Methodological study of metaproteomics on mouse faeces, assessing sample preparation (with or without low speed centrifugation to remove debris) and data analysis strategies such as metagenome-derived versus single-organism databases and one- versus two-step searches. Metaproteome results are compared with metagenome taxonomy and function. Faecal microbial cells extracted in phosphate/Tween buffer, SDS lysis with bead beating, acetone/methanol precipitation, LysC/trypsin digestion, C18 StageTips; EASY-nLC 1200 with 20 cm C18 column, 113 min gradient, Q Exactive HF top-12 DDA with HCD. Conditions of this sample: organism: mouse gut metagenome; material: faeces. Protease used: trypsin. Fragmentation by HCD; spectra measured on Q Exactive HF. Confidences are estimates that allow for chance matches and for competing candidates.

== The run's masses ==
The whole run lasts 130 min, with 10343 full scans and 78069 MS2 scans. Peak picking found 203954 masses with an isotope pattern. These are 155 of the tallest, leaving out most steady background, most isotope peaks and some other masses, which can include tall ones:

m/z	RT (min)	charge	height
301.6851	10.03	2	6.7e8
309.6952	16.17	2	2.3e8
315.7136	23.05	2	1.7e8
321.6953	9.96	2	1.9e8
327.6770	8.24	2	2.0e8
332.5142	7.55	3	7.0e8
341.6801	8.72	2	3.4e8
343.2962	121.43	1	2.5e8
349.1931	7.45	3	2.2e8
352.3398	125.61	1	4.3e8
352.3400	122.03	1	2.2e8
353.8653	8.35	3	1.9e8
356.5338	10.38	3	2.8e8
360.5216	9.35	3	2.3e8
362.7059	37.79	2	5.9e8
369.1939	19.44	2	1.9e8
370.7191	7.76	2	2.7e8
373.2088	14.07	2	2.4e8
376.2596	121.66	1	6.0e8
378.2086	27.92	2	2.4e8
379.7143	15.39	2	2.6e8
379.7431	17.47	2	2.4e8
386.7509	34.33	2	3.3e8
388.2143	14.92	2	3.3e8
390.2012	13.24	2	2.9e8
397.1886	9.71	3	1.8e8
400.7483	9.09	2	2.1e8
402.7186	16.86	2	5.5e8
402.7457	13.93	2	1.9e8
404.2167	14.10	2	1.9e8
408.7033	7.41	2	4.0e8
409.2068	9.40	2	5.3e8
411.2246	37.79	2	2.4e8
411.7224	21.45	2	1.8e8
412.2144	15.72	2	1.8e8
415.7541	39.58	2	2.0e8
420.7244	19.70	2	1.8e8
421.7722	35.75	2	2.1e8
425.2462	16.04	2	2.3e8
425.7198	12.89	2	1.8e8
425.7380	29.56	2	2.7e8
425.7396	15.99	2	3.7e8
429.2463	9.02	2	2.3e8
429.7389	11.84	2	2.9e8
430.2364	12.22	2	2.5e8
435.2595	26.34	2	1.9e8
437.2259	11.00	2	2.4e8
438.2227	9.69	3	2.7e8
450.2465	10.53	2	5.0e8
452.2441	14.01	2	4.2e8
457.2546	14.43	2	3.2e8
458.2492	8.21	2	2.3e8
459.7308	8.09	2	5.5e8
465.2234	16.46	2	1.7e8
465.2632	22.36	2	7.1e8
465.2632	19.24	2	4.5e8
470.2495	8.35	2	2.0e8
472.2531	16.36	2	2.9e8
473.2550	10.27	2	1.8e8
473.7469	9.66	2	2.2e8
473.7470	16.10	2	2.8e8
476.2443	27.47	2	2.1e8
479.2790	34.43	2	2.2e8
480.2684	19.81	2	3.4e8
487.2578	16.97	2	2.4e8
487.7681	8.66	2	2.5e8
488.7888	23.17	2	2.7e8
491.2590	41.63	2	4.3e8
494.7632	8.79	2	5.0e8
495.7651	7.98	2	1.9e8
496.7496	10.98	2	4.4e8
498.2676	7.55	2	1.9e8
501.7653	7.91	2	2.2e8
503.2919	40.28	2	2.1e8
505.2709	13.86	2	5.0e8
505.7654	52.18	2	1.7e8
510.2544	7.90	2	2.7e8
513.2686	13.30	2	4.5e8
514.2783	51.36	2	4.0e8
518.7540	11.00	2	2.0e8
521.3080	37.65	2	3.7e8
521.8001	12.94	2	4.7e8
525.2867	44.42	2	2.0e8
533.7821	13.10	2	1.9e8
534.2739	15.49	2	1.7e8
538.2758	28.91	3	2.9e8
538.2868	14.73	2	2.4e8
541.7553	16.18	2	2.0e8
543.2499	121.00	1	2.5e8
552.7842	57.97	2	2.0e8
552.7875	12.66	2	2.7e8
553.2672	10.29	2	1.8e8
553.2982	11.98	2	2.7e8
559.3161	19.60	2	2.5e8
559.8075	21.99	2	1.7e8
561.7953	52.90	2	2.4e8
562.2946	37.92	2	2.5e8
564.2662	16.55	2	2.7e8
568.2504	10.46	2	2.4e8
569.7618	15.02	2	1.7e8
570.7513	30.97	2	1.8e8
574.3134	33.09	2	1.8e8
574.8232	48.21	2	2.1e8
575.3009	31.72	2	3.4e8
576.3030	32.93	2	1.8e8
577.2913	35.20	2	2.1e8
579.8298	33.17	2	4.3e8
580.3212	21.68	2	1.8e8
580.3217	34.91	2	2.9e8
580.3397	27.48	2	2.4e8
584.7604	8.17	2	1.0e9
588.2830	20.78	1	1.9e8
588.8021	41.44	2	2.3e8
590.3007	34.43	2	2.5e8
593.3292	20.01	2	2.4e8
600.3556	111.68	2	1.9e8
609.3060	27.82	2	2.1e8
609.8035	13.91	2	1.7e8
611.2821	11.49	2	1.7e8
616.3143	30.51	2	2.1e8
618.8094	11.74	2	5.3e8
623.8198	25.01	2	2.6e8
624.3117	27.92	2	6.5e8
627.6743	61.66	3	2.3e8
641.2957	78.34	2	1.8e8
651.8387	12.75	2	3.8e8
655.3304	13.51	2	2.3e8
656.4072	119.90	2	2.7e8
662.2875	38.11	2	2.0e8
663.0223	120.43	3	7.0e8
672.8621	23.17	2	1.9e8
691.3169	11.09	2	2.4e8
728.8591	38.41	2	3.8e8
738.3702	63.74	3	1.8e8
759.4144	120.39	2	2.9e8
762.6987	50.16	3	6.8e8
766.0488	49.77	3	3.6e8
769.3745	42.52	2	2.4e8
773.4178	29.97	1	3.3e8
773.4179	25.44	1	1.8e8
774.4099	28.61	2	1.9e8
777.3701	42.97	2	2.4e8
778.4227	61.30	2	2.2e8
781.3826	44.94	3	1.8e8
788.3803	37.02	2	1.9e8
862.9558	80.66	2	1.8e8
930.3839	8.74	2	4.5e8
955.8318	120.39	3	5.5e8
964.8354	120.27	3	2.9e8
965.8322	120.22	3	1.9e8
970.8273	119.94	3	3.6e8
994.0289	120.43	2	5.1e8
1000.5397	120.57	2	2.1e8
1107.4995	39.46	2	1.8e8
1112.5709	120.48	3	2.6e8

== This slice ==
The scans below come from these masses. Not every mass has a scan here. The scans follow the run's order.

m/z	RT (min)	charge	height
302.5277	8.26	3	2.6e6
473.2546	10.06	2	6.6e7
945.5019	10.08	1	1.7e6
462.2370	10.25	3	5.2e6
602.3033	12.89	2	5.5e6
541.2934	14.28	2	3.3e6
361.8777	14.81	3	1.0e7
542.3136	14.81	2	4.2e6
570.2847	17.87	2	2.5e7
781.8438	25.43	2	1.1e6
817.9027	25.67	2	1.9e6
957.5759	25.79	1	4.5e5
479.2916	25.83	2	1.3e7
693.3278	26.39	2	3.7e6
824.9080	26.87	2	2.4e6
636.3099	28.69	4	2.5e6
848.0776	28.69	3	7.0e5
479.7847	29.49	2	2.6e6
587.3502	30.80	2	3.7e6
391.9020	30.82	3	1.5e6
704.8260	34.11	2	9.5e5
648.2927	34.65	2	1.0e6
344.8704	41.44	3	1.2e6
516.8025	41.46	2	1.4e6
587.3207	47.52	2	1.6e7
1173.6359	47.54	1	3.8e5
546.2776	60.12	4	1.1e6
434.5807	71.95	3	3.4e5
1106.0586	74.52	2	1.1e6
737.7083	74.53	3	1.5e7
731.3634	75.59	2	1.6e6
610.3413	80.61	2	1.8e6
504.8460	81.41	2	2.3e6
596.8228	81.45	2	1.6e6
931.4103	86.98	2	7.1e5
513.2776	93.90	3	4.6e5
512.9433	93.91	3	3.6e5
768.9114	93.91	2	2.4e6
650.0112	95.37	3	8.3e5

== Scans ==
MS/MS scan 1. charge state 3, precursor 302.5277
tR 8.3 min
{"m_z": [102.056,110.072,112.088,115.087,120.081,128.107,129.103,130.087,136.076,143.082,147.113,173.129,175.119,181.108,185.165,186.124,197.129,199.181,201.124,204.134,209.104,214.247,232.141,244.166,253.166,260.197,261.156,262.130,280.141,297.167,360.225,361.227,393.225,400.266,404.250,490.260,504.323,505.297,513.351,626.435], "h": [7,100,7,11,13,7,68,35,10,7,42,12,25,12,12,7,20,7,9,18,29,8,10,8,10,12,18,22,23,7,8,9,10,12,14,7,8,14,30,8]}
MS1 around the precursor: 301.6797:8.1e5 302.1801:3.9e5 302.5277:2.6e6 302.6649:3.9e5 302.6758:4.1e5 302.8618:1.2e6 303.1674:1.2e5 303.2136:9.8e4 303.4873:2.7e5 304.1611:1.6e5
Assignment: HAALIRPK
Conf.: 0.99
Assigned peaks: {"147.113": "y1", "244.166": "y2", "400.266": "y3", "513.351": "y4", "626.435": "y5", "209.104": "b2", "280.141": "b3", "393.225": "b4", "129.103": "y1-18", "130.087": "y1-17", "262.130": "b3-18", "181.108": "a2", "115.087": "int. AA-28", "143.082": "int. AA", "110.072": "imm H", "112.088": "imm R-17"}

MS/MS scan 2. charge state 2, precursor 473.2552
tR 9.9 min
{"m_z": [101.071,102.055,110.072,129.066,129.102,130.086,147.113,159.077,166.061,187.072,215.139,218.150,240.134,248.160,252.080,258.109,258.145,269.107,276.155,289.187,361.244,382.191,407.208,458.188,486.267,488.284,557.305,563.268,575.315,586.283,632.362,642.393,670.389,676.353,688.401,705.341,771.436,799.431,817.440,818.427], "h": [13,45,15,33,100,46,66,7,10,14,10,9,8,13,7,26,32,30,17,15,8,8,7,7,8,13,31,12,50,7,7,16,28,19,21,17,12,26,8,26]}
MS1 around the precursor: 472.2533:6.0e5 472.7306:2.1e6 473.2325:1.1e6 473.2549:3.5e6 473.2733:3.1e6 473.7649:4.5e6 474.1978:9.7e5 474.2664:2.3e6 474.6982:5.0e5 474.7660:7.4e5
Assignment: AGELSAQAAK
Conf.: 0.99
Assigned peaks: {"147.113": "y1", "218.150": "y2", "289.187": "y3", "488.284": "y5", "575.315": "y6", "688.401": "y7", "817.440": "y8", "129.066": "b2", "258.109": "b3", "129.102": "y1-18", "130.086": "y1-17", "557.305": "y6-18", "670.389": "y7-18", "799.431": "y8-18", "101.071": "a2", "159.077": "int. SA", "187.072": "int. GE", "102.055": "imm E"}

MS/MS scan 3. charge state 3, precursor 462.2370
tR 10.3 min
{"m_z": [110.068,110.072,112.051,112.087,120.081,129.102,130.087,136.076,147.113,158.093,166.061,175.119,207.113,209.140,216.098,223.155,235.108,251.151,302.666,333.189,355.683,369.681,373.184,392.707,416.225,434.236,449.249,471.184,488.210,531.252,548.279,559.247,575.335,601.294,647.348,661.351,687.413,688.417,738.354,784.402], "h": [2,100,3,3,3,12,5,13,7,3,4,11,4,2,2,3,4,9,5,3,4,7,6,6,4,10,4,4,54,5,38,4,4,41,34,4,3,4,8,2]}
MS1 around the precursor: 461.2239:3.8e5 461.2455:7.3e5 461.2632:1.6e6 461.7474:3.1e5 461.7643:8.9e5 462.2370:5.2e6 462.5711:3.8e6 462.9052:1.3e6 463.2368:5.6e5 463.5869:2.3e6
Assignment: RTDDLHVNTSAR
Conf.: 0.99
Assigned peaks: {"175.119": "y1", "333.189": "y3", "434.236": "y4", "548.279": "y5", "647.348": "y6", "784.402": "y7", "392.707": "y7(2+)", "449.249": "y8(2+)", "373.184": "b3", "488.210": "b4", "601.294": "b5", "738.354": "b6", "369.681": "b6(2+)", "158.093": "y1-17", "416.225": "y4-18", "531.252": "y5-17", "471.184": "b4-17", "216.098": "int. NT", "223.155": "int. LH-28", "251.151": "int. LH", "110.072": "imm H", "112.087": "imm R-17"}

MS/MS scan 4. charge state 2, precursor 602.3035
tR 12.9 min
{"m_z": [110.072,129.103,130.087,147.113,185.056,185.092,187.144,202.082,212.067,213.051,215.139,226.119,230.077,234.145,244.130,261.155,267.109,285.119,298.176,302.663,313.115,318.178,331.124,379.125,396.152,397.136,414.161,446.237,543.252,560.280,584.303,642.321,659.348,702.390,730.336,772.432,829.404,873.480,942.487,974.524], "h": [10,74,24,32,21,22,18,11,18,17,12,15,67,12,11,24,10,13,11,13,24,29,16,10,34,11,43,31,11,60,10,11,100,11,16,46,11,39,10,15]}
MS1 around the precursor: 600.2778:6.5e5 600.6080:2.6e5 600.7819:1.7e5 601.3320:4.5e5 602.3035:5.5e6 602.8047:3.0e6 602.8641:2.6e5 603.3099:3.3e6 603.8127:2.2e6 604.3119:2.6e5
Assignment: DNTTIVNGAGNK
Conf.: 0.99
Assigned peaks: {"147.113": "y1", "261.155": "y2", "318.178": "y3", "446.237": "y5", "560.280": "y6", "659.348": "y7", "772.432": "y8", "873.480": "y9", "974.524": "y10", "230.077": "b2", "331.124": "b3", "129.103": "y1-18", "130.087": "y1-17", "244.130": "y2-17", "543.252": "y6-17", "642.321": "y7-17", "212.067": "b2-18", "213.051": "b2-17", "313.115": "b3-18", "414.161": "b4-18", "202.082": "a2", "187.144": "int. TI-28", "215.139": "int. TI"}

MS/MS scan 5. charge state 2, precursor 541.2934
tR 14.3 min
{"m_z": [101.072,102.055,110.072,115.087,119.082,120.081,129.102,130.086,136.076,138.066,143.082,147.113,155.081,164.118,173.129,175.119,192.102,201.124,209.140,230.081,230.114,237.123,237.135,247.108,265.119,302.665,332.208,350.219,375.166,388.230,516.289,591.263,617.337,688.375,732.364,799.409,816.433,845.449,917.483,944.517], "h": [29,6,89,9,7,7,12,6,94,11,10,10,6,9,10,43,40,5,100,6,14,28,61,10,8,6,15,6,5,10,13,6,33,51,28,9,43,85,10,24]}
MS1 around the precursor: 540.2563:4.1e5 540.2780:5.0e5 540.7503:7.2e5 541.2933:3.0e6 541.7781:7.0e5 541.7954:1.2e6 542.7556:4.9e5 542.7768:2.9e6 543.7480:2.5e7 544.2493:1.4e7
Assignment: HVISLQNDR
Conf.: 0.99
Assigned peaks: {"175.119": "y1", "732.364": "y6", "845.449": "y7", "944.517": "y8", "237.135": "b2", "350.219": "b3", "332.208": "b3-18", "209.140": "a2", "173.129": "int. IS-28", "201.124": "int. IS", "101.072": "imm Q", "110.072": "imm H"}

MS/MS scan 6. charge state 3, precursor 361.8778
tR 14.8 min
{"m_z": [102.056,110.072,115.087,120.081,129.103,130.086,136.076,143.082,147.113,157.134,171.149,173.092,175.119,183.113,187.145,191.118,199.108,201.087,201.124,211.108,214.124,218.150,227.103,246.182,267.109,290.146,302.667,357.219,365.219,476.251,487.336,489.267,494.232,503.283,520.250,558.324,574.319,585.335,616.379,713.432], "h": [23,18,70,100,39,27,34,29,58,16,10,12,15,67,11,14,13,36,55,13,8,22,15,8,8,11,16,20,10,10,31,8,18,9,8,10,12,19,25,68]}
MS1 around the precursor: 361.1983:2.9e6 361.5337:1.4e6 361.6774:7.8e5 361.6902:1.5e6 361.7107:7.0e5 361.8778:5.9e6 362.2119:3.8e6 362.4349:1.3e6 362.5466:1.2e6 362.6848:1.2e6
Assignment: AAEVPEAIRK
Conf.: 0.99
Assigned peaks: {"147.113": "y1", "487.336": "y4", "616.379": "y5", "713.432": "y6", "357.219": "y6(2+)", "143.082": "b2", "129.103": "y1-18", "130.086": "y1-17", "115.087": "a2", "102.056": "imm E"}

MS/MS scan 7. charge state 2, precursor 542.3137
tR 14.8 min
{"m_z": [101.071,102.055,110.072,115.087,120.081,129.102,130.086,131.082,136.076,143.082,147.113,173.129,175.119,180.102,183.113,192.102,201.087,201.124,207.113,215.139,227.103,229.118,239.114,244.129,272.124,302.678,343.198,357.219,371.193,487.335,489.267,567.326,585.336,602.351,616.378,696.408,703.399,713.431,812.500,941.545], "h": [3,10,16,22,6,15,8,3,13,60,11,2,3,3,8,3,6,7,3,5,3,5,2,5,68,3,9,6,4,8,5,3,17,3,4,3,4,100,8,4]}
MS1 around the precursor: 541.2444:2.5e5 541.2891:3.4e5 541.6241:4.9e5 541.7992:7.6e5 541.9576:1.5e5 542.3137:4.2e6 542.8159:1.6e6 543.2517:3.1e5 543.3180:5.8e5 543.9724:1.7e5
Same neutral mass as scan 6, in a different charge state and at about the same time. Recurring here: that scan's b2, y1, y4, y5, y6 and y6(2+).
Assignment: AAEVPEAIRK
Conf.: 0.99
Assigned peaks: {"147.113": "y1", "487.335": "y4", "616.378": "y5", "713.431": "y6", "357.219": "y6(2+)", "812.500": "y7", "941.545": "y8", "143.082": "b2", "272.124": "b3", "371.193": "b4", "129.102": "y1-18", "130.086": "y1-17", "696.408": "y6-17", "115.087": "a2", "244.129": "a3", "343.198": "a4", "201.087": "int. AE", "201.124": "int. EV-28", "227.103": "int. PE", "229.118": "int. EV", "567.326": "int. PEAIR", "102.055": "imm E"}

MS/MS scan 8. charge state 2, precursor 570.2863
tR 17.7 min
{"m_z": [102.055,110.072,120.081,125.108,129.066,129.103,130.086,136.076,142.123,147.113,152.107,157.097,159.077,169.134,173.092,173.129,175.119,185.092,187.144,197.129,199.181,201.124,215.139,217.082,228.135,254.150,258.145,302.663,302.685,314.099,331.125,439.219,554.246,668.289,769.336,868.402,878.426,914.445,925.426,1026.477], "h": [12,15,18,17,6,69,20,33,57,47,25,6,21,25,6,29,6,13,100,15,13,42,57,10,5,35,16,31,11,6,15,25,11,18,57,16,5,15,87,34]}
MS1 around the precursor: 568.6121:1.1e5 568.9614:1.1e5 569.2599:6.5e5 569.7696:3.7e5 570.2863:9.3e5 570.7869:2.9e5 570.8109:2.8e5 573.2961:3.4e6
Assignment: LTGVTNDYEK
Conf.: 0.99
Assigned peaks: {"147.113": "y1", "439.219": "y3", "554.246": "y4", "668.289": "y5", "769.336": "y6", "868.402": "y7", "925.426": "y8", "1026.477": "y9", "215.139": "b2", "129.103": "y1-18", "130.086": "y1-17", "258.145": "y2-18", "197.129": "b2-18", "254.150": "b3-18", "187.144": "a2", "157.097": "int. GV", "159.077": "int. TG", "173.129": "int. VT-28", "201.124": "int. VT", "331.125": "int. TND", "102.055": "imm E", "136.076": "imm Y"}

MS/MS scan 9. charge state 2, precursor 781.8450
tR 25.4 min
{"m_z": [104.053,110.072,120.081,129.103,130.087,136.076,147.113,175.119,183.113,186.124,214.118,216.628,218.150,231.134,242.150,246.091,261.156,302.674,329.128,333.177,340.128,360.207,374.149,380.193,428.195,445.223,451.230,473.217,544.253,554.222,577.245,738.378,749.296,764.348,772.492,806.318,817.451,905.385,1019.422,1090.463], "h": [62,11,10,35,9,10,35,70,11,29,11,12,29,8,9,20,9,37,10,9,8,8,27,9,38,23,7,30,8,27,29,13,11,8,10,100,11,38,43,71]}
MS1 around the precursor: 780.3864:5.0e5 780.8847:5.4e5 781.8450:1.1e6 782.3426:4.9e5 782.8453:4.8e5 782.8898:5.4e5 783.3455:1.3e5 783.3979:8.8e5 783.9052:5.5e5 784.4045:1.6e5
Assignment: AGMNVANVGGDEDDAK
Conf.: 0.99
Assigned peaks: {"147.113": "y1", "218.150": "y2", "333.177": "y3", "577.245": "y5", "749.296": "y7", "806.318": "y8", "905.385": "y9", "1019.422": "y10", "1090.463": "y11", "374.149": "b4", "473.217": "b5", "544.253": "b6", "129.103": "y1-18", "130.087": "y1-17", "445.223": "a5", "186.124": "int. NV-28", "214.118": "int. NV", "246.091": "int. MN", "104.053": "imm M"}

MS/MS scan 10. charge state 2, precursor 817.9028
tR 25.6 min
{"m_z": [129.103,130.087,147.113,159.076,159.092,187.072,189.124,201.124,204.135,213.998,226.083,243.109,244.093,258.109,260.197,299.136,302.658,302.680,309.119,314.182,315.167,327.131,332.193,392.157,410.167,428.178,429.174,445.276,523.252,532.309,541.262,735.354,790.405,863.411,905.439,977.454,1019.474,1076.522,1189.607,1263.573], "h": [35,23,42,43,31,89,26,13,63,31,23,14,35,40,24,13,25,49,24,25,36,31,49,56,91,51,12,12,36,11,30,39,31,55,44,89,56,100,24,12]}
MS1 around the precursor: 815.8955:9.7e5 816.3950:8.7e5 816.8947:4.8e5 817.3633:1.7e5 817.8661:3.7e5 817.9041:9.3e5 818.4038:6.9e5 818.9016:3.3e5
Assignment: ENTTIVNGAGSSEDIK
Conf.: 0.99
Assigned peaks: {"147.113": "y1", "260.197": "y2", "735.354": "y7", "863.411": "y9", "977.454": "y10", "1076.522": "y11", "1189.607": "y12", "244.093": "b2", "129.103": "y1-18", "130.087": "y1-17", "226.083": "b2-18", "327.131": "b3-18", "428.178": "b4-18", "541.262": "b5-18", "243.109": "int. NGA"}

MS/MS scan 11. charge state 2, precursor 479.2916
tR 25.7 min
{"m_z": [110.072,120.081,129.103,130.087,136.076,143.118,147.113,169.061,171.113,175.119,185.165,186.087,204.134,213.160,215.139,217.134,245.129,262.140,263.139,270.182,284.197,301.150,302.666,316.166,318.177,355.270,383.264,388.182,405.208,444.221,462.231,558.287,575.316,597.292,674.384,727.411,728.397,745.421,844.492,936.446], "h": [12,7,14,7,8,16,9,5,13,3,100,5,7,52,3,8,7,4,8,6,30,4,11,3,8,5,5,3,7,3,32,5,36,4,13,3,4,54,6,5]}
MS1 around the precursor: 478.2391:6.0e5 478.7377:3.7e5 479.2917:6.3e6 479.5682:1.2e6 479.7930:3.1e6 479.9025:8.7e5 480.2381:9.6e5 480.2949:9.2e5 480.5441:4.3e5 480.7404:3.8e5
Assignment: IVAVLGSNGK
Conf.: 0.99
Assigned peaks: {"147.113": "y1", "204.134": "y2", "318.177": "y3", "405.208": "y4", "462.231": "y5", "575.316": "y6", "674.384": "y7", "745.421": "y8", "844.492": "y9", "213.160": "b2", "284.197": "b3", "383.264": "b4", "129.103": "y1-18", "130.087": "y1-17", "301.150": "y3-17", "388.182": "y4-17", "444.221": "y5-18", "558.287": "y6-17", "727.411": "y8-18", "728.397": "y8-17", "185.165": "a2", "355.270": "a4", "143.118": "int. VA-28", "171.113": "int. VA", "270.182": "int. VAV"}

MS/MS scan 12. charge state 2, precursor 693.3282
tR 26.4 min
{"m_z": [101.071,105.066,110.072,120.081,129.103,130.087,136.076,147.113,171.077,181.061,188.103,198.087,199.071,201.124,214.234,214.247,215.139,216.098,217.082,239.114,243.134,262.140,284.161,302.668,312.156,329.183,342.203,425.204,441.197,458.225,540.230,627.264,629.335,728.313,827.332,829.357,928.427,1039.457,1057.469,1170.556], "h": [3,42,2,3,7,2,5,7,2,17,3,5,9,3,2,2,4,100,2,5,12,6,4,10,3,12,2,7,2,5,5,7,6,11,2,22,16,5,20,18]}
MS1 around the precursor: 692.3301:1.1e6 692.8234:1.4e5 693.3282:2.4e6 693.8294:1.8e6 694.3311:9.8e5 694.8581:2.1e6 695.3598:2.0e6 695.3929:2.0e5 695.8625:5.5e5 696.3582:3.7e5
Assignment: SQIEVTTSDYDK
Conf.: 0.99
Assigned peaks: {"147.113": "y1", "262.140": "y2", "425.204": "y3", "540.230": "y4", "627.264": "y5", "728.313": "y6", "829.357": "y7", "928.427": "y8", "1057.469": "y9", "1170.556": "y10", "216.098": "b2", "329.183": "b3", "458.225": "b4", "129.103": "y1-18", "130.087": "y1-17", "1039.457": "y9-18", "198.087": "b2-18", "199.071": "b2-17", "312.156": "b3-17", "441.197": "b4-17", "188.103": "a2", "201.124": "int. VT", "215.139": "int. IE-28", "243.134": "int. IE", "342.203": "int. IEV", "101.071": "imm Q", "136.076": "imm Y"}

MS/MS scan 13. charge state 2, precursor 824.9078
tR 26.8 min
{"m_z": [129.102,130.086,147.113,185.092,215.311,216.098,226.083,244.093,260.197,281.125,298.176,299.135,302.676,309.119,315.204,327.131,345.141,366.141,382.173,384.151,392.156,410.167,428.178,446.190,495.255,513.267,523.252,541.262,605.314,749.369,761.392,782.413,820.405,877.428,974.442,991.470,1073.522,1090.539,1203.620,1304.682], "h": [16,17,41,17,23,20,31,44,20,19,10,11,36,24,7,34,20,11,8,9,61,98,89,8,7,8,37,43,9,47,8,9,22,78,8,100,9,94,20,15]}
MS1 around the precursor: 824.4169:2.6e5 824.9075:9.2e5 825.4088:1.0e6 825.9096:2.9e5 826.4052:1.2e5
Relative to scan 10, this peptide measures about 14.01 Da heavier. Shared peaks include that scan's b2, y1 and y2. Moved by the same mass: scan 10's y7 to 749.369, y9 to 877.428, y10 to 991.470, y11 to 1090.539, y12 to 1203.620.
Assignment: ENTTIVNGAGSSED(me)IK
Conf.: 0.60
Other candidates: ENTTIVNGAGSSE(me)DIK (0.30)
Positional isomers that this scan does not fully resolve.
Assigned peaks for the leading candidate: {"147.113": "y1", "260.197": "y2", "605.314": "y5", "749.369": "y7", "820.405": "y8", "877.428": "y9", "991.470": "y10", "1090.539": "y11", "1203.620": "y12", "1304.682": "y13", "244.093": "b2", "345.141": "b3", "446.190": "b4", "129.102": "y1-18", "130.086": "y1-17", "974.442": "y10-17", "1073.522": "y11-17", "226.083": "b2-18", "327.131": "b3-18", "428.178": "b4-18", "541.262": "b5-18", "216.098": "a2"}

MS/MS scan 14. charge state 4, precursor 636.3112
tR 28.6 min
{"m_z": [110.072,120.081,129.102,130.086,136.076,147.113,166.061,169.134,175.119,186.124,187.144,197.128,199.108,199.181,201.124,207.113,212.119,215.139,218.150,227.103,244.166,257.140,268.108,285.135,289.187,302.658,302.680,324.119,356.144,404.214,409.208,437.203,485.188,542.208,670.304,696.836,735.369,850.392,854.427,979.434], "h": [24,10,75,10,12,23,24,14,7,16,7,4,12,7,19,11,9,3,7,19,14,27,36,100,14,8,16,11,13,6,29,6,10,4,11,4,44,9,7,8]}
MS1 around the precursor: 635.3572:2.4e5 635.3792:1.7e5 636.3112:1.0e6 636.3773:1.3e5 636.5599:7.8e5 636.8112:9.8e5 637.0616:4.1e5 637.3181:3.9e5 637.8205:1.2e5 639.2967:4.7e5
Assignment: FHPEEEGKPVGIDKEDPAYDAAK
Conf.: 0.90
Assigned peaks: {"147.113": "y1", "218.150": "y2", "289.187": "y3", "404.214": "y4", "735.369": "y7", "850.392": "y8", "979.434": "y9", "696.836": "y13(2+)", "285.135": "b2", "129.102": "y1-18", "130.086": "y1-17", "201.124": "y2-17", "257.140": "a2", "169.134": "int. PV-28", "186.124": "int. GK", "197.128": "int. PV", "199.108": "int. PE-28", "227.103": "int. PE", "356.144": "int. PEE", "485.188": "int. PEEE", "542.208": "int. PEEEG", "670.304": "int. PEEEGK", "110.072": "imm H", "120.081": "imm F", "136.076": "imm Y"}

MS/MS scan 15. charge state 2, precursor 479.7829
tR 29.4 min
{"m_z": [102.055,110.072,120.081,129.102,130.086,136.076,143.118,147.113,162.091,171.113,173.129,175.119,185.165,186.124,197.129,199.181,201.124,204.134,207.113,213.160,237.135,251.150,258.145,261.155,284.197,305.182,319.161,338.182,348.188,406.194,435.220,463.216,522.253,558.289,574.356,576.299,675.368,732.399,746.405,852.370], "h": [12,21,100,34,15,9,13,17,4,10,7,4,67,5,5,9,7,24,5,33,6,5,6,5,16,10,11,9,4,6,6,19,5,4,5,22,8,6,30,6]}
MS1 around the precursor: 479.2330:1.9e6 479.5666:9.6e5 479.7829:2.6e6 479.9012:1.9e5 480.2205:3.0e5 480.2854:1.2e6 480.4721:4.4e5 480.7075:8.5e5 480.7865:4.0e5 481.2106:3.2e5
Compared with scan 11, this peptide measures about 0.98 Da heavier. The peaks in common include that scan's b2, b3, y1 and y2. Moved by the same mass: that scan's y3 to 319.161, y4 to 406.194, y5 to 463.216, y6 to 576.299, y7 to 675.368.
Assignment: IVAVLGSN(deam)GK
Conf.: 0.99
Assigned peaks: {"147.113": "y1", "204.134": "y2", "319.161": "y3", "406.194": "y4", "463.216": "y5", "576.299": "y6", "675.368": "y7", "746.405": "y8", "213.160": "b2", "284.197": "b3", "129.102": "y1-18", "130.086": "y1-17", "186.124": "y2-18", "558.289": "y6-18", "185.165": "a2", "143.118": "int. VA-28", "171.113": "int. VA", "258.145": "int. LGS"}

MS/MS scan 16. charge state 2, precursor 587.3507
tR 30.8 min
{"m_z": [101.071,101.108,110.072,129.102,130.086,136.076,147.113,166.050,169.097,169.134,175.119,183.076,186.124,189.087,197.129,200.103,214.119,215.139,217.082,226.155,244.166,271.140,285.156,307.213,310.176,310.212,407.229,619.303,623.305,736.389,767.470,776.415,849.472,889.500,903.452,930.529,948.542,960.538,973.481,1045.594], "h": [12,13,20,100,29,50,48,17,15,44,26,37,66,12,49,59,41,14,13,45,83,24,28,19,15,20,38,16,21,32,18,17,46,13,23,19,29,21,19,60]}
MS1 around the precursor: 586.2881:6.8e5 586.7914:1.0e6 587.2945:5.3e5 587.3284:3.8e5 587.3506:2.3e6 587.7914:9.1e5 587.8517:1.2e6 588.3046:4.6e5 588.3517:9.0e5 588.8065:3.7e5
Assignment: KPVILTDYPK
Conf.: 0.99
Assigned peaks: {"147.113": "y1", "244.166": "y2", "407.229": "y3", "623.305": "y5", "736.389": "y6", "849.472": "y7", "948.542": "y8", "1045.594": "y9", "226.155": "b2", "767.470": "b7", "930.529": "b8", "129.102": "y1-18", "130.086": "y1-17", "307.213": "b3-18", "101.108": "a1", "169.134": "int. PV-28", "189.087": "int. TD-28", "197.129": "int. PV", "215.139": "int. LT", "217.082": "int. TD", "310.212": "int. PVI", "136.076": "imm Y"}
Probable second peptide in the scan: NVAITASQLEK [z=2] - b2 214.119, b3 285.156, y7 776.415, y8 889.500, y9 960.538

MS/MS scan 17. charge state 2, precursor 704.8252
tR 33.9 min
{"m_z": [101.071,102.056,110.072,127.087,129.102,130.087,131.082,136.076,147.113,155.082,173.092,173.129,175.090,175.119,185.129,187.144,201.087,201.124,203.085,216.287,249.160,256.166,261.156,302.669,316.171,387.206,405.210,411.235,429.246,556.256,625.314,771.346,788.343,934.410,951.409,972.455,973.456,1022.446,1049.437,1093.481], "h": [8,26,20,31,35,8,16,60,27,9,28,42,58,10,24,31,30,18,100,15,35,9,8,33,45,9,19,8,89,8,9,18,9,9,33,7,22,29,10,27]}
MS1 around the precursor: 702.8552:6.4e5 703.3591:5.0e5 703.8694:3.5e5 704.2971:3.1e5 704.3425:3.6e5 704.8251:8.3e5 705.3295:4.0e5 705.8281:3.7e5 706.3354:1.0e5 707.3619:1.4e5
Assignment: AMIAAYDEDPANK
Conf.: 0.99
Assigned peaks: {"147.113": "y1", "261.156": "y2", "429.246": "y4", "788.343": "y7", "951.409": "y8", "1022.446": "y9", "1093.481": "y10", "203.085": "b2", "316.171": "b3", "387.206": "b4", "129.102": "y1-18", "130.087": "y1-17", "411.235": "y4-18", "175.090": "a2", "185.129": "int. IA", "256.166": "int. IAA", "102.056": "imm E", "136.076": "imm Y"}

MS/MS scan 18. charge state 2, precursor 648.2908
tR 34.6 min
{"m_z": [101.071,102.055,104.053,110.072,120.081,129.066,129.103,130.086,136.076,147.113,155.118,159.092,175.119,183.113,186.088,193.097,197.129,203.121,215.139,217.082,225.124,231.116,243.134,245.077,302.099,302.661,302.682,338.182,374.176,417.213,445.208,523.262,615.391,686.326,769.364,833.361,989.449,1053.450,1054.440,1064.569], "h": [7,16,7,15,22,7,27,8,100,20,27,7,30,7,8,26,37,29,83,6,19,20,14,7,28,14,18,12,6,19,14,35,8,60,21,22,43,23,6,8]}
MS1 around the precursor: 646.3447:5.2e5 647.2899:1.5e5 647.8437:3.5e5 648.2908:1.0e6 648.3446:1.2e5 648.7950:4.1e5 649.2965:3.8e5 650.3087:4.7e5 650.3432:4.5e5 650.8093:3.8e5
Assignment: EIGYM(ox)YGQYR
Conf.: 0.99
Assigned peaks: {"175.119": "y1", "338.182": "y2", "523.262": "y4", "686.326": "y5", "833.361": "y6", "1053.450": "y8", "243.134": "b2", "769.364": "y6-64", "989.449": "y8-64", "225.124": "b2-18", "445.208": "b4-18", "102.055": "a1", "215.139": "a2", "186.088": "int. GQ", "101.071": "imm Q", "104.053": "imm M", "136.076": "imm Y"}

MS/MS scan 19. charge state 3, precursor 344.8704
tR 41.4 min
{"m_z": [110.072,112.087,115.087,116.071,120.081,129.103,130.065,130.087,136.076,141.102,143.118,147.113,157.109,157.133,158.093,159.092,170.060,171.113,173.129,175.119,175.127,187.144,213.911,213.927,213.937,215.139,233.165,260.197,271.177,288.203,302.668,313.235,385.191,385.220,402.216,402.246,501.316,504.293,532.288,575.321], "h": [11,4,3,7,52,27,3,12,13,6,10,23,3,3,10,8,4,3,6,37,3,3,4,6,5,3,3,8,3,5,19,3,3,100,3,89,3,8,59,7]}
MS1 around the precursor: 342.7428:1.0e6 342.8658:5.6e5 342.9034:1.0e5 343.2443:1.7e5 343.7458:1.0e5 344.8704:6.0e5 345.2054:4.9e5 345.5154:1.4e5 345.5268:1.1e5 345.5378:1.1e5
Assignment: RIDFVGGIR
Conf.: 0.95
Assigned peaks: {"175.119": "y1", "288.203": "y2", "402.246": "y4", "501.316": "y5", "385.220": "b3", "532.288": "b4", "157.109": "y1-18", "158.093": "y1-17", "271.177": "y2-17", "504.293": "a4", "143.118": "int. GI-28", "171.113": "int. GI", "112.087": "imm R-17", "120.081": "imm F"}

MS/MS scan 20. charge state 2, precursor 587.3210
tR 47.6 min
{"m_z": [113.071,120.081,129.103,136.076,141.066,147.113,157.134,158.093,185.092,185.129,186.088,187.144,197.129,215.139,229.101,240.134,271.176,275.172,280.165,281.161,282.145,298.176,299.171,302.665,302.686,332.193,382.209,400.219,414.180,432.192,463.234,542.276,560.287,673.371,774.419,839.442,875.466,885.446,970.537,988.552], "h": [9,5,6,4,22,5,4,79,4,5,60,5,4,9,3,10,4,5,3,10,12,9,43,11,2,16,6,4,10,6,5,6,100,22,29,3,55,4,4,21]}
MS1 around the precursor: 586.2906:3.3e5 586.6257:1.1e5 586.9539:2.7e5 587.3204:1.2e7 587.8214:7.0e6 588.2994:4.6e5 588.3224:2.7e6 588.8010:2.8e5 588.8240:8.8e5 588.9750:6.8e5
Assignment: NALTTLPMGGAK
Conf.: 0.99
Assigned peaks: {"147.113": "y1", "275.172": "y3", "332.193": "y4", "463.234": "y5", "560.287": "y6", "673.371": "y7", "774.419": "y8", "875.466": "y9", "988.552": "y10", "186.088": "b2", "299.171": "b3", "400.219": "b4", "129.103": "y1-18", "970.537": "y10-18", "281.161": "b3-18", "282.145": "b3-17", "382.209": "b4-18", "158.093": "a2", "271.176": "a3", "157.134": "int. AL-28", "185.129": "int. AL", "187.144": "int. LT-28", "197.129": "int. LT-18", "215.139": "int. LT", "229.101": "int. PM", "414.180": "int. PMGGA"}

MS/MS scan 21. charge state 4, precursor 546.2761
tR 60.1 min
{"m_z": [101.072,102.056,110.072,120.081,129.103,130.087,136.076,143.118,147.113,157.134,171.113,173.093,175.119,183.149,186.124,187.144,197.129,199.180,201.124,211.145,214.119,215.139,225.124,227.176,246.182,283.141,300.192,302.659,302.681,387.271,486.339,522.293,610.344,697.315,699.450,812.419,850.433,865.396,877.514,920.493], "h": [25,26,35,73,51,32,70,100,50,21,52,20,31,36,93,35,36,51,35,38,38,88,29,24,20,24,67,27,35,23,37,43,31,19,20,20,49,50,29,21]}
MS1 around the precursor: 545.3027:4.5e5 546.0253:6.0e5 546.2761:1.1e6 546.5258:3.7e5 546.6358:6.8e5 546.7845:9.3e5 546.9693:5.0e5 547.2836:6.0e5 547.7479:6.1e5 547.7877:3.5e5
Assignment: STEHEISVISASQAMHAINR with an M+1 precursor
Conf.: 0.60
Other candidates: none of these (0.40)
Assigned peaks: {"175.119": "y1", "610.344": "y5", "812.419": "y7", "697.315": "b6", "865.396": "b8-18", "101.072": "imm Q", "102.056": "imm E", "110.072": "imm H"}

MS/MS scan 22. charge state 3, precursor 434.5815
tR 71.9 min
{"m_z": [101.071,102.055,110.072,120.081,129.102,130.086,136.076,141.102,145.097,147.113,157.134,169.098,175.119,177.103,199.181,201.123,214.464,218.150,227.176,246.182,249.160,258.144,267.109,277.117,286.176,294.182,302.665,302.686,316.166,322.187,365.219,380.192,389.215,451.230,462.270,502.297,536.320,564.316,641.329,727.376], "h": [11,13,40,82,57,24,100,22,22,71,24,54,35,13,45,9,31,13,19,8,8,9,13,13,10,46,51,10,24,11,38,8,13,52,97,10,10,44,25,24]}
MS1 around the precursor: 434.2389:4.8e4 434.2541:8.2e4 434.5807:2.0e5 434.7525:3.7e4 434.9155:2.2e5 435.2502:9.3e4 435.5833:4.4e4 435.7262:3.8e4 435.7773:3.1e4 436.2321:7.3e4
Assignment: ALHEIYLPAFK
Conf.: 0.99
Assigned peaks: {"147.113": "y1", "294.182": "y2", "365.219": "y3", "462.270": "y4", "322.187": "b3", "451.230": "b4", "564.316": "b5", "727.376": "b6", "129.102": "y1-18", "130.086": "y1-17", "157.134": "a2", "536.320": "a5", "141.102": "int. PA-28", "169.098": "int. PA", "267.109": "int. HE", "316.166": "int. PAF", "380.192": "int. LHE", "102.055": "imm E", "110.072": "imm H", "120.081": "imm F", "136.076": "imm Y"}

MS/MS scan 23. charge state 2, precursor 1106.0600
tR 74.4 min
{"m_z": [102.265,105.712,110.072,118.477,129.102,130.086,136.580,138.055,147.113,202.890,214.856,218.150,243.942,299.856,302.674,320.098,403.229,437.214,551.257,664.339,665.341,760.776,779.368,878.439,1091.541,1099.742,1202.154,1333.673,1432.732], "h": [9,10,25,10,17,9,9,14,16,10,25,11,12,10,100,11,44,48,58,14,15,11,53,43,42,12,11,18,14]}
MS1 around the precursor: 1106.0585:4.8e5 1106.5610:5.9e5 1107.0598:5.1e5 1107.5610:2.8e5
Assignment: LGEHNIDVLEGNEQFINAAK
Conf.: 0.90
Assigned peaks: {"147.113": "y1", "218.150": "y2", "403.229": "y4", "1091.541": "y10", "1333.673": "y12", "1432.732": "y13", "437.214": "b4", "551.257": "b5", "664.339": "b6", "779.368": "b7", "878.439": "b8", "129.102": "y1-18", "130.086": "y1-17", "110.072": "imm H"}

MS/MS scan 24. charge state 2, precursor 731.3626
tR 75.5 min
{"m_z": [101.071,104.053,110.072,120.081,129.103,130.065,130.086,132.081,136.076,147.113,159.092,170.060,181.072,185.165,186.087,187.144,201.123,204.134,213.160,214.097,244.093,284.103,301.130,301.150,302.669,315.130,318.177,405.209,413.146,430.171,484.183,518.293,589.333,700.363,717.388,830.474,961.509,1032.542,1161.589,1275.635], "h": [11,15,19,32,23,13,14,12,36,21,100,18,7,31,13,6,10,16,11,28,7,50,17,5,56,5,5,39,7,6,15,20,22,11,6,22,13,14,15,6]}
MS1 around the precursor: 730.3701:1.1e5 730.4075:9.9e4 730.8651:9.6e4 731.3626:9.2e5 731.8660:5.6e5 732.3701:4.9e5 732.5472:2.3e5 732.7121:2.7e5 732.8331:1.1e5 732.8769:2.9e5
Assignment: WNEAMLQAISNGK
Conf.: 0.99
Assigned peaks: {"147.113": "y1", "204.134": "y2", "318.177": "y3", "405.209": "y4", "518.293": "y5", "589.333": "y6", "717.388": "y7", "830.474": "y8", "961.509": "y9", "1032.542": "y10", "1161.589": "y11", "1275.635": "y12", "301.130": "b2", "430.171": "b3", "129.103": "y1-18", "130.086": "y1-17", "301.150": "y3-17", "700.363": "y7-17", "284.103": "b2-17", "413.146": "b3-17", "484.183": "b4-17", "201.123": "int. IS", "244.093": "int. NE", "315.130": "int. NEA", "101.071": "imm Q", "104.053": "imm M", "159.092": "imm W"}

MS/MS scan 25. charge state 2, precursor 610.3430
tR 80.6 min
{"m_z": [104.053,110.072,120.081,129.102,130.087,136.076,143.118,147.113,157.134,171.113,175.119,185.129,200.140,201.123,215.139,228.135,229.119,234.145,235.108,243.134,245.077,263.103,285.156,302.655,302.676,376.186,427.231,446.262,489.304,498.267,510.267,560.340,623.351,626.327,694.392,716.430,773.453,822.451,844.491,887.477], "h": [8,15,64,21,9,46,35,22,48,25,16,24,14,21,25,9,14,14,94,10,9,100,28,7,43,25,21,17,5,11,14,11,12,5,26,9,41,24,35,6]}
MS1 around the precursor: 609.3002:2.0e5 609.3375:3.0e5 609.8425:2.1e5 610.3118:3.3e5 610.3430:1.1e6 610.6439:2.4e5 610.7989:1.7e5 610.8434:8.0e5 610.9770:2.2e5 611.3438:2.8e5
Assignment: DFLAGGVAAAISK
Conf.: 0.90
Assigned peaks: {"147.113": "y1", "234.145": "y2", "489.304": "y5", "560.340": "y6", "716.430": "y8", "773.453": "y9", "844.491": "y10", "263.103": "b2", "376.186": "b3", "129.102": "y1-18", "130.087": "y1-17", "235.108": "a2", "143.118": "int. VA-28", "157.134": "int. LA-28", "171.113": "int. VA", "185.129": "int. LA", "201.123": "int. IS", "228.135": "int. GVA", "285.156": "int. AGGV", "120.081": "imm F"}

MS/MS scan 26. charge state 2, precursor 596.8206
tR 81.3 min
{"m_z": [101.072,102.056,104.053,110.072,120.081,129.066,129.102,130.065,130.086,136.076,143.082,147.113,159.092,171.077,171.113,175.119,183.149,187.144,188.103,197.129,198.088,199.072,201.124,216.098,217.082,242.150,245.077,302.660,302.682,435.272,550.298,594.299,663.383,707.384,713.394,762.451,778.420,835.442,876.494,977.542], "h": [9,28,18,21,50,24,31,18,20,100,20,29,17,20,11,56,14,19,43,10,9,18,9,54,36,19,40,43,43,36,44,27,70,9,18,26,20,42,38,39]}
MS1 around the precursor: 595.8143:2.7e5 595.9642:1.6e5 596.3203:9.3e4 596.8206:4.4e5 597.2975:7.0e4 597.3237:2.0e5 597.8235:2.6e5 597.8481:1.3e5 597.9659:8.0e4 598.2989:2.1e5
Assignment: NTTNVIDFLR
Conf.: 0.99
Assigned peaks: {"175.119": "y1", "435.272": "y3", "550.298": "y4", "663.383": "y5", "762.451": "y6", "876.494": "y7", "977.542": "y8", "216.098": "b2", "198.088": "b2-18", "199.072": "b2-17", "188.103": "a2", "120.081": "imm F"}

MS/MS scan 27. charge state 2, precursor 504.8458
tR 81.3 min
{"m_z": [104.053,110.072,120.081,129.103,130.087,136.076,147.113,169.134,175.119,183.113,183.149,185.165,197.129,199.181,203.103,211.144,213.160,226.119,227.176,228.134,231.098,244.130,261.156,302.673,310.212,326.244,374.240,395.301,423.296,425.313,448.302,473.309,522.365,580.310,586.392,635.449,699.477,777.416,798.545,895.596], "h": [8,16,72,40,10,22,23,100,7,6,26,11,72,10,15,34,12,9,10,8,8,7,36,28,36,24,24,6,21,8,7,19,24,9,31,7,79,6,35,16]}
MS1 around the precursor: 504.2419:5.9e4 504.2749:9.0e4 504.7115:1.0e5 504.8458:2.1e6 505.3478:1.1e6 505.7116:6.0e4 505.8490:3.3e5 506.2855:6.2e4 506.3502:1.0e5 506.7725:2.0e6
Assignment: IPVLLVINK
Conf.: 0.99
Assigned peaks: {"147.113": "y1", "261.156": "y2", "374.240": "y3", "473.309": "y4", "586.392": "y5", "699.477": "y6", "798.545": "y7", "895.596": "y8", "448.302": "y8(2+)", "211.144": "b2", "310.212": "b3", "423.296": "b4", "635.449": "b6", "129.103": "y1-18", "130.087": "y1-17", "244.130": "y2-17", "183.149": "a2", "395.301": "a4", "169.134": "int. PV-28", "185.165": "int. VL-28", "197.129": "int. PV", "199.181": "int. LL-28", "213.160": "int. VL", "227.176": "int. LL", "228.134": "int. IN", "326.244": "int. VLL", "425.313": "int. VLLV", "522.365": "int. PVLLV"}

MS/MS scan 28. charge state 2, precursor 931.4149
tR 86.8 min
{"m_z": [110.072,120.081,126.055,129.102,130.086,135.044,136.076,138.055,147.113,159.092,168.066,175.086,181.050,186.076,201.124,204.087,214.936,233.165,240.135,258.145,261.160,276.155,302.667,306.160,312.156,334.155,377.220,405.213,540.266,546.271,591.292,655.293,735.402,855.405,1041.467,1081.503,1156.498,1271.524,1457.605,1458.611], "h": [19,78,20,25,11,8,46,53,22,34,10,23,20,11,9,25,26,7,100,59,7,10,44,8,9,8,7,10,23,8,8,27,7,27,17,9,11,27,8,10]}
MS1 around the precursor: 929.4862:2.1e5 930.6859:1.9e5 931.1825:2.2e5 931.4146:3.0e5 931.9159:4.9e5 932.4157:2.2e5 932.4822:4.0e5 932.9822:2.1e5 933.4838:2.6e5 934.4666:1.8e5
Assignment: GSLFWDDGESIDTYEK
Conf.: 0.99
Assigned peaks: {"147.113": "y1", "276.155": "y2", "540.266": "y4", "655.293": "y5", "855.405": "y7", "1041.467": "y9", "1156.498": "y10", "1271.524": "y11", "1457.605": "y12", "258.145": "b3", "405.213": "b4", "591.292": "b5", "129.102": "y1-18", "130.086": "y1-17", "240.135": "b3-18", "377.220": "a4", "201.124": "int. SL", "233.165": "int. LF-28", "261.160": "int. LF", "306.160": "int. FW-28", "334.155": "int. FW", "120.081": "imm F", "136.076": "imm Y", "159.092": "imm W", "1458.611": "y12 13C"}

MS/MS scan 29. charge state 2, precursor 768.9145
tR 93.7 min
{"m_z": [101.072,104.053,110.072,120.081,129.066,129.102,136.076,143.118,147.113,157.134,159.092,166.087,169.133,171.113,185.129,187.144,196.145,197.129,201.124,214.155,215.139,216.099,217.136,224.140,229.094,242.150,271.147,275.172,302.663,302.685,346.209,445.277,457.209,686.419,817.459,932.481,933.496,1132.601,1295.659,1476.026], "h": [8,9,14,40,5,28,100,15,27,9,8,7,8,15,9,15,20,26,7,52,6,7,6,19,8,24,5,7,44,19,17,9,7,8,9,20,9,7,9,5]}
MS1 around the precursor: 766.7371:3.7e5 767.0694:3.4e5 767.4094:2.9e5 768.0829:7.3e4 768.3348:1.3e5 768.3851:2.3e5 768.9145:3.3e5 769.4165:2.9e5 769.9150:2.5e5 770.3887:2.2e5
Assignment: QIYSLDMGALVAGAK
Conf.: 0.99
Assigned peaks: {"147.113": "y1", "275.172": "y3", "346.209": "y4", "445.277": "y5", "686.419": "y8", "817.459": "y9", "932.481": "y10", "1132.601": "y12", "1295.659": "y13", "242.150": "b2", "129.102": "y1-18", "201.124": "y2-17", "224.140": "b2-18", "101.072": "a1", "214.155": "a2", "129.066": "int. GA", "143.118": "int. VA-28", "157.134": "int. AL-28", "171.113": "int. VA", "185.129": "int. AL", "104.053": "imm M", "136.076": "imm Y"}

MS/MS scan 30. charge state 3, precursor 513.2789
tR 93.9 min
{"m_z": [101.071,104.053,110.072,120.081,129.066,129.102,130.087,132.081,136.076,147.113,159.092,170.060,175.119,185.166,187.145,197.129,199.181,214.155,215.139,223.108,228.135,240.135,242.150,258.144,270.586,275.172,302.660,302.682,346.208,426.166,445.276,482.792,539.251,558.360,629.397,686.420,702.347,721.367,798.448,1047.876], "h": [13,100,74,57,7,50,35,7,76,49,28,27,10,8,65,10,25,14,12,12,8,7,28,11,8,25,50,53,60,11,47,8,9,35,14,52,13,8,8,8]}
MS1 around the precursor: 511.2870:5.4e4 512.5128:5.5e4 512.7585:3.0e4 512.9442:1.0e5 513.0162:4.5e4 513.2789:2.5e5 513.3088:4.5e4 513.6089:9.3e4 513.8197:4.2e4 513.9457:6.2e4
Assignment: QIYSLDMGALVAGAK with an M+1 precursor
Conf.: 0.99
Assigned peaks: {"147.113": "y1", "275.172": "y3", "346.208": "y4", "445.276": "y5", "558.360": "y6", "629.397": "y7", "686.420": "y8", "242.150": "b2", "129.102": "y1-18", "130.087": "y1-17", "258.144": "y3-17", "702.347": "b6-18", "101.071": "a1", "214.155": "a2", "129.066": "int. GA", "228.135": "int. VAG", "104.053": "imm M", "136.076": "imm Y"}

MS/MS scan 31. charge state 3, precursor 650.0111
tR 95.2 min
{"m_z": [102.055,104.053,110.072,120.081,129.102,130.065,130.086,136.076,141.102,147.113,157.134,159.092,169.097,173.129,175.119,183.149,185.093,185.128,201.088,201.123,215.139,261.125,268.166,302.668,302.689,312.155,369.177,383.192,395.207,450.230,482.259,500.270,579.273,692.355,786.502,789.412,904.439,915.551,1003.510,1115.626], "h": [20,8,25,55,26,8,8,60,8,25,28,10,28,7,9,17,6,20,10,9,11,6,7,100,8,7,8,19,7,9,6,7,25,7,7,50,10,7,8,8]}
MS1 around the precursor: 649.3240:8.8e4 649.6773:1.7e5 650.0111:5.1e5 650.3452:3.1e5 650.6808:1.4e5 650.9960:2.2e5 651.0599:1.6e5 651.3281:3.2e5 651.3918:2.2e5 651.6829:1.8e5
Assignment: ISELGIYPAVDPLESTSR with an M+1 precursor
Conf.: 0.99
Assigned peaks: {"175.119": "y1", "450.230": "y4", "579.273": "y5", "692.355": "y6", "789.412": "y7", "395.207": "y7(2+)", "904.439": "y8", "1003.510": "y9", "201.123": "b2", "500.270": "b5", "312.155": "b3-18", "482.259": "b5-18", "173.129": "a2", "268.166": "int. PAV", "383.192": "int. PAVD", "102.055": "imm E", "136.076": "imm Y"}

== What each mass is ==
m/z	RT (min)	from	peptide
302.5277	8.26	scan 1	HAALIRPK
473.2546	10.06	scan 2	AGELSAQAAK
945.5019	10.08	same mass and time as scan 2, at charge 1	AGELSAQAAK
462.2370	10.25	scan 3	RTDDLHVNTSAR
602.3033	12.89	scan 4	DNTTIVNGAGNK
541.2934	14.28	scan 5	HVISLQNDR
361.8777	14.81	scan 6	AAEVPEAIRK
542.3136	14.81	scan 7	AAEVPEAIRK
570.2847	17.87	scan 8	LTGVTNDYEK
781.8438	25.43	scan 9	AGMNVANVGGDEDDAK
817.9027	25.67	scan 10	ENTTIVNGAGSSEDIK
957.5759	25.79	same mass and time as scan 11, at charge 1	IVAVLGSNGK
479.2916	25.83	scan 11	IVAVLGSNGK
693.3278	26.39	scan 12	SQIEVTTSDYDK
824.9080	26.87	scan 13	ENTTIVNGAGSSED(me)IK (site uncertain)
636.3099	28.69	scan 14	FHPEEEGKPVGIDKEDPAYDAAK
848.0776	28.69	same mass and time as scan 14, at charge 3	FHPEEEGKPVGIDKEDPAYDAAK
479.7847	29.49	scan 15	IVAVLGSN(deam)GK
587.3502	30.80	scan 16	KPVILTDYPK
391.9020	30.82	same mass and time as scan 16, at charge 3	KPVILTDYPK
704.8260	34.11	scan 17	AMIAAYDEDPANK
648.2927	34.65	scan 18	EIGYM(ox)YGQYR
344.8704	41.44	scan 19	RIDFVGGIR
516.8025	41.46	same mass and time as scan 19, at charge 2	RIDFVGGIR
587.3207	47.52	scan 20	NALTTLPMGGAK
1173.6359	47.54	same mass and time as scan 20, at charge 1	NALTTLPMGGAK
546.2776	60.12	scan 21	STEHEISVISASQAMHAINR with an M+1 precursor (uncertain)
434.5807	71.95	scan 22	ALHEIYLPAFK
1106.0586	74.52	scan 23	LGEHNIDVLEGNEQFINAAK
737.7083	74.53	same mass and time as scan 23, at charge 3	LGEHNIDVLEGNEQFINAAK
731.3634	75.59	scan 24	WNEAMLQAISNGK
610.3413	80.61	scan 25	DFLAGGVAAAISK
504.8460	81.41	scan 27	IPVLLVINK
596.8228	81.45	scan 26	NTTNVIDFLR
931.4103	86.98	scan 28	GSLFWDDGESIDTYEK
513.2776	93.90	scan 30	QIYSLDMGALVAGAK with an M+1 precursor
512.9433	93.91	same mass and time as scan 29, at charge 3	QIYSLDMGALVAGAK
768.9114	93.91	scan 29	QIYSLDMGALVAGAK
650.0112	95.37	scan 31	ISELGIYPAVDPLESTSR with an M+1 precursor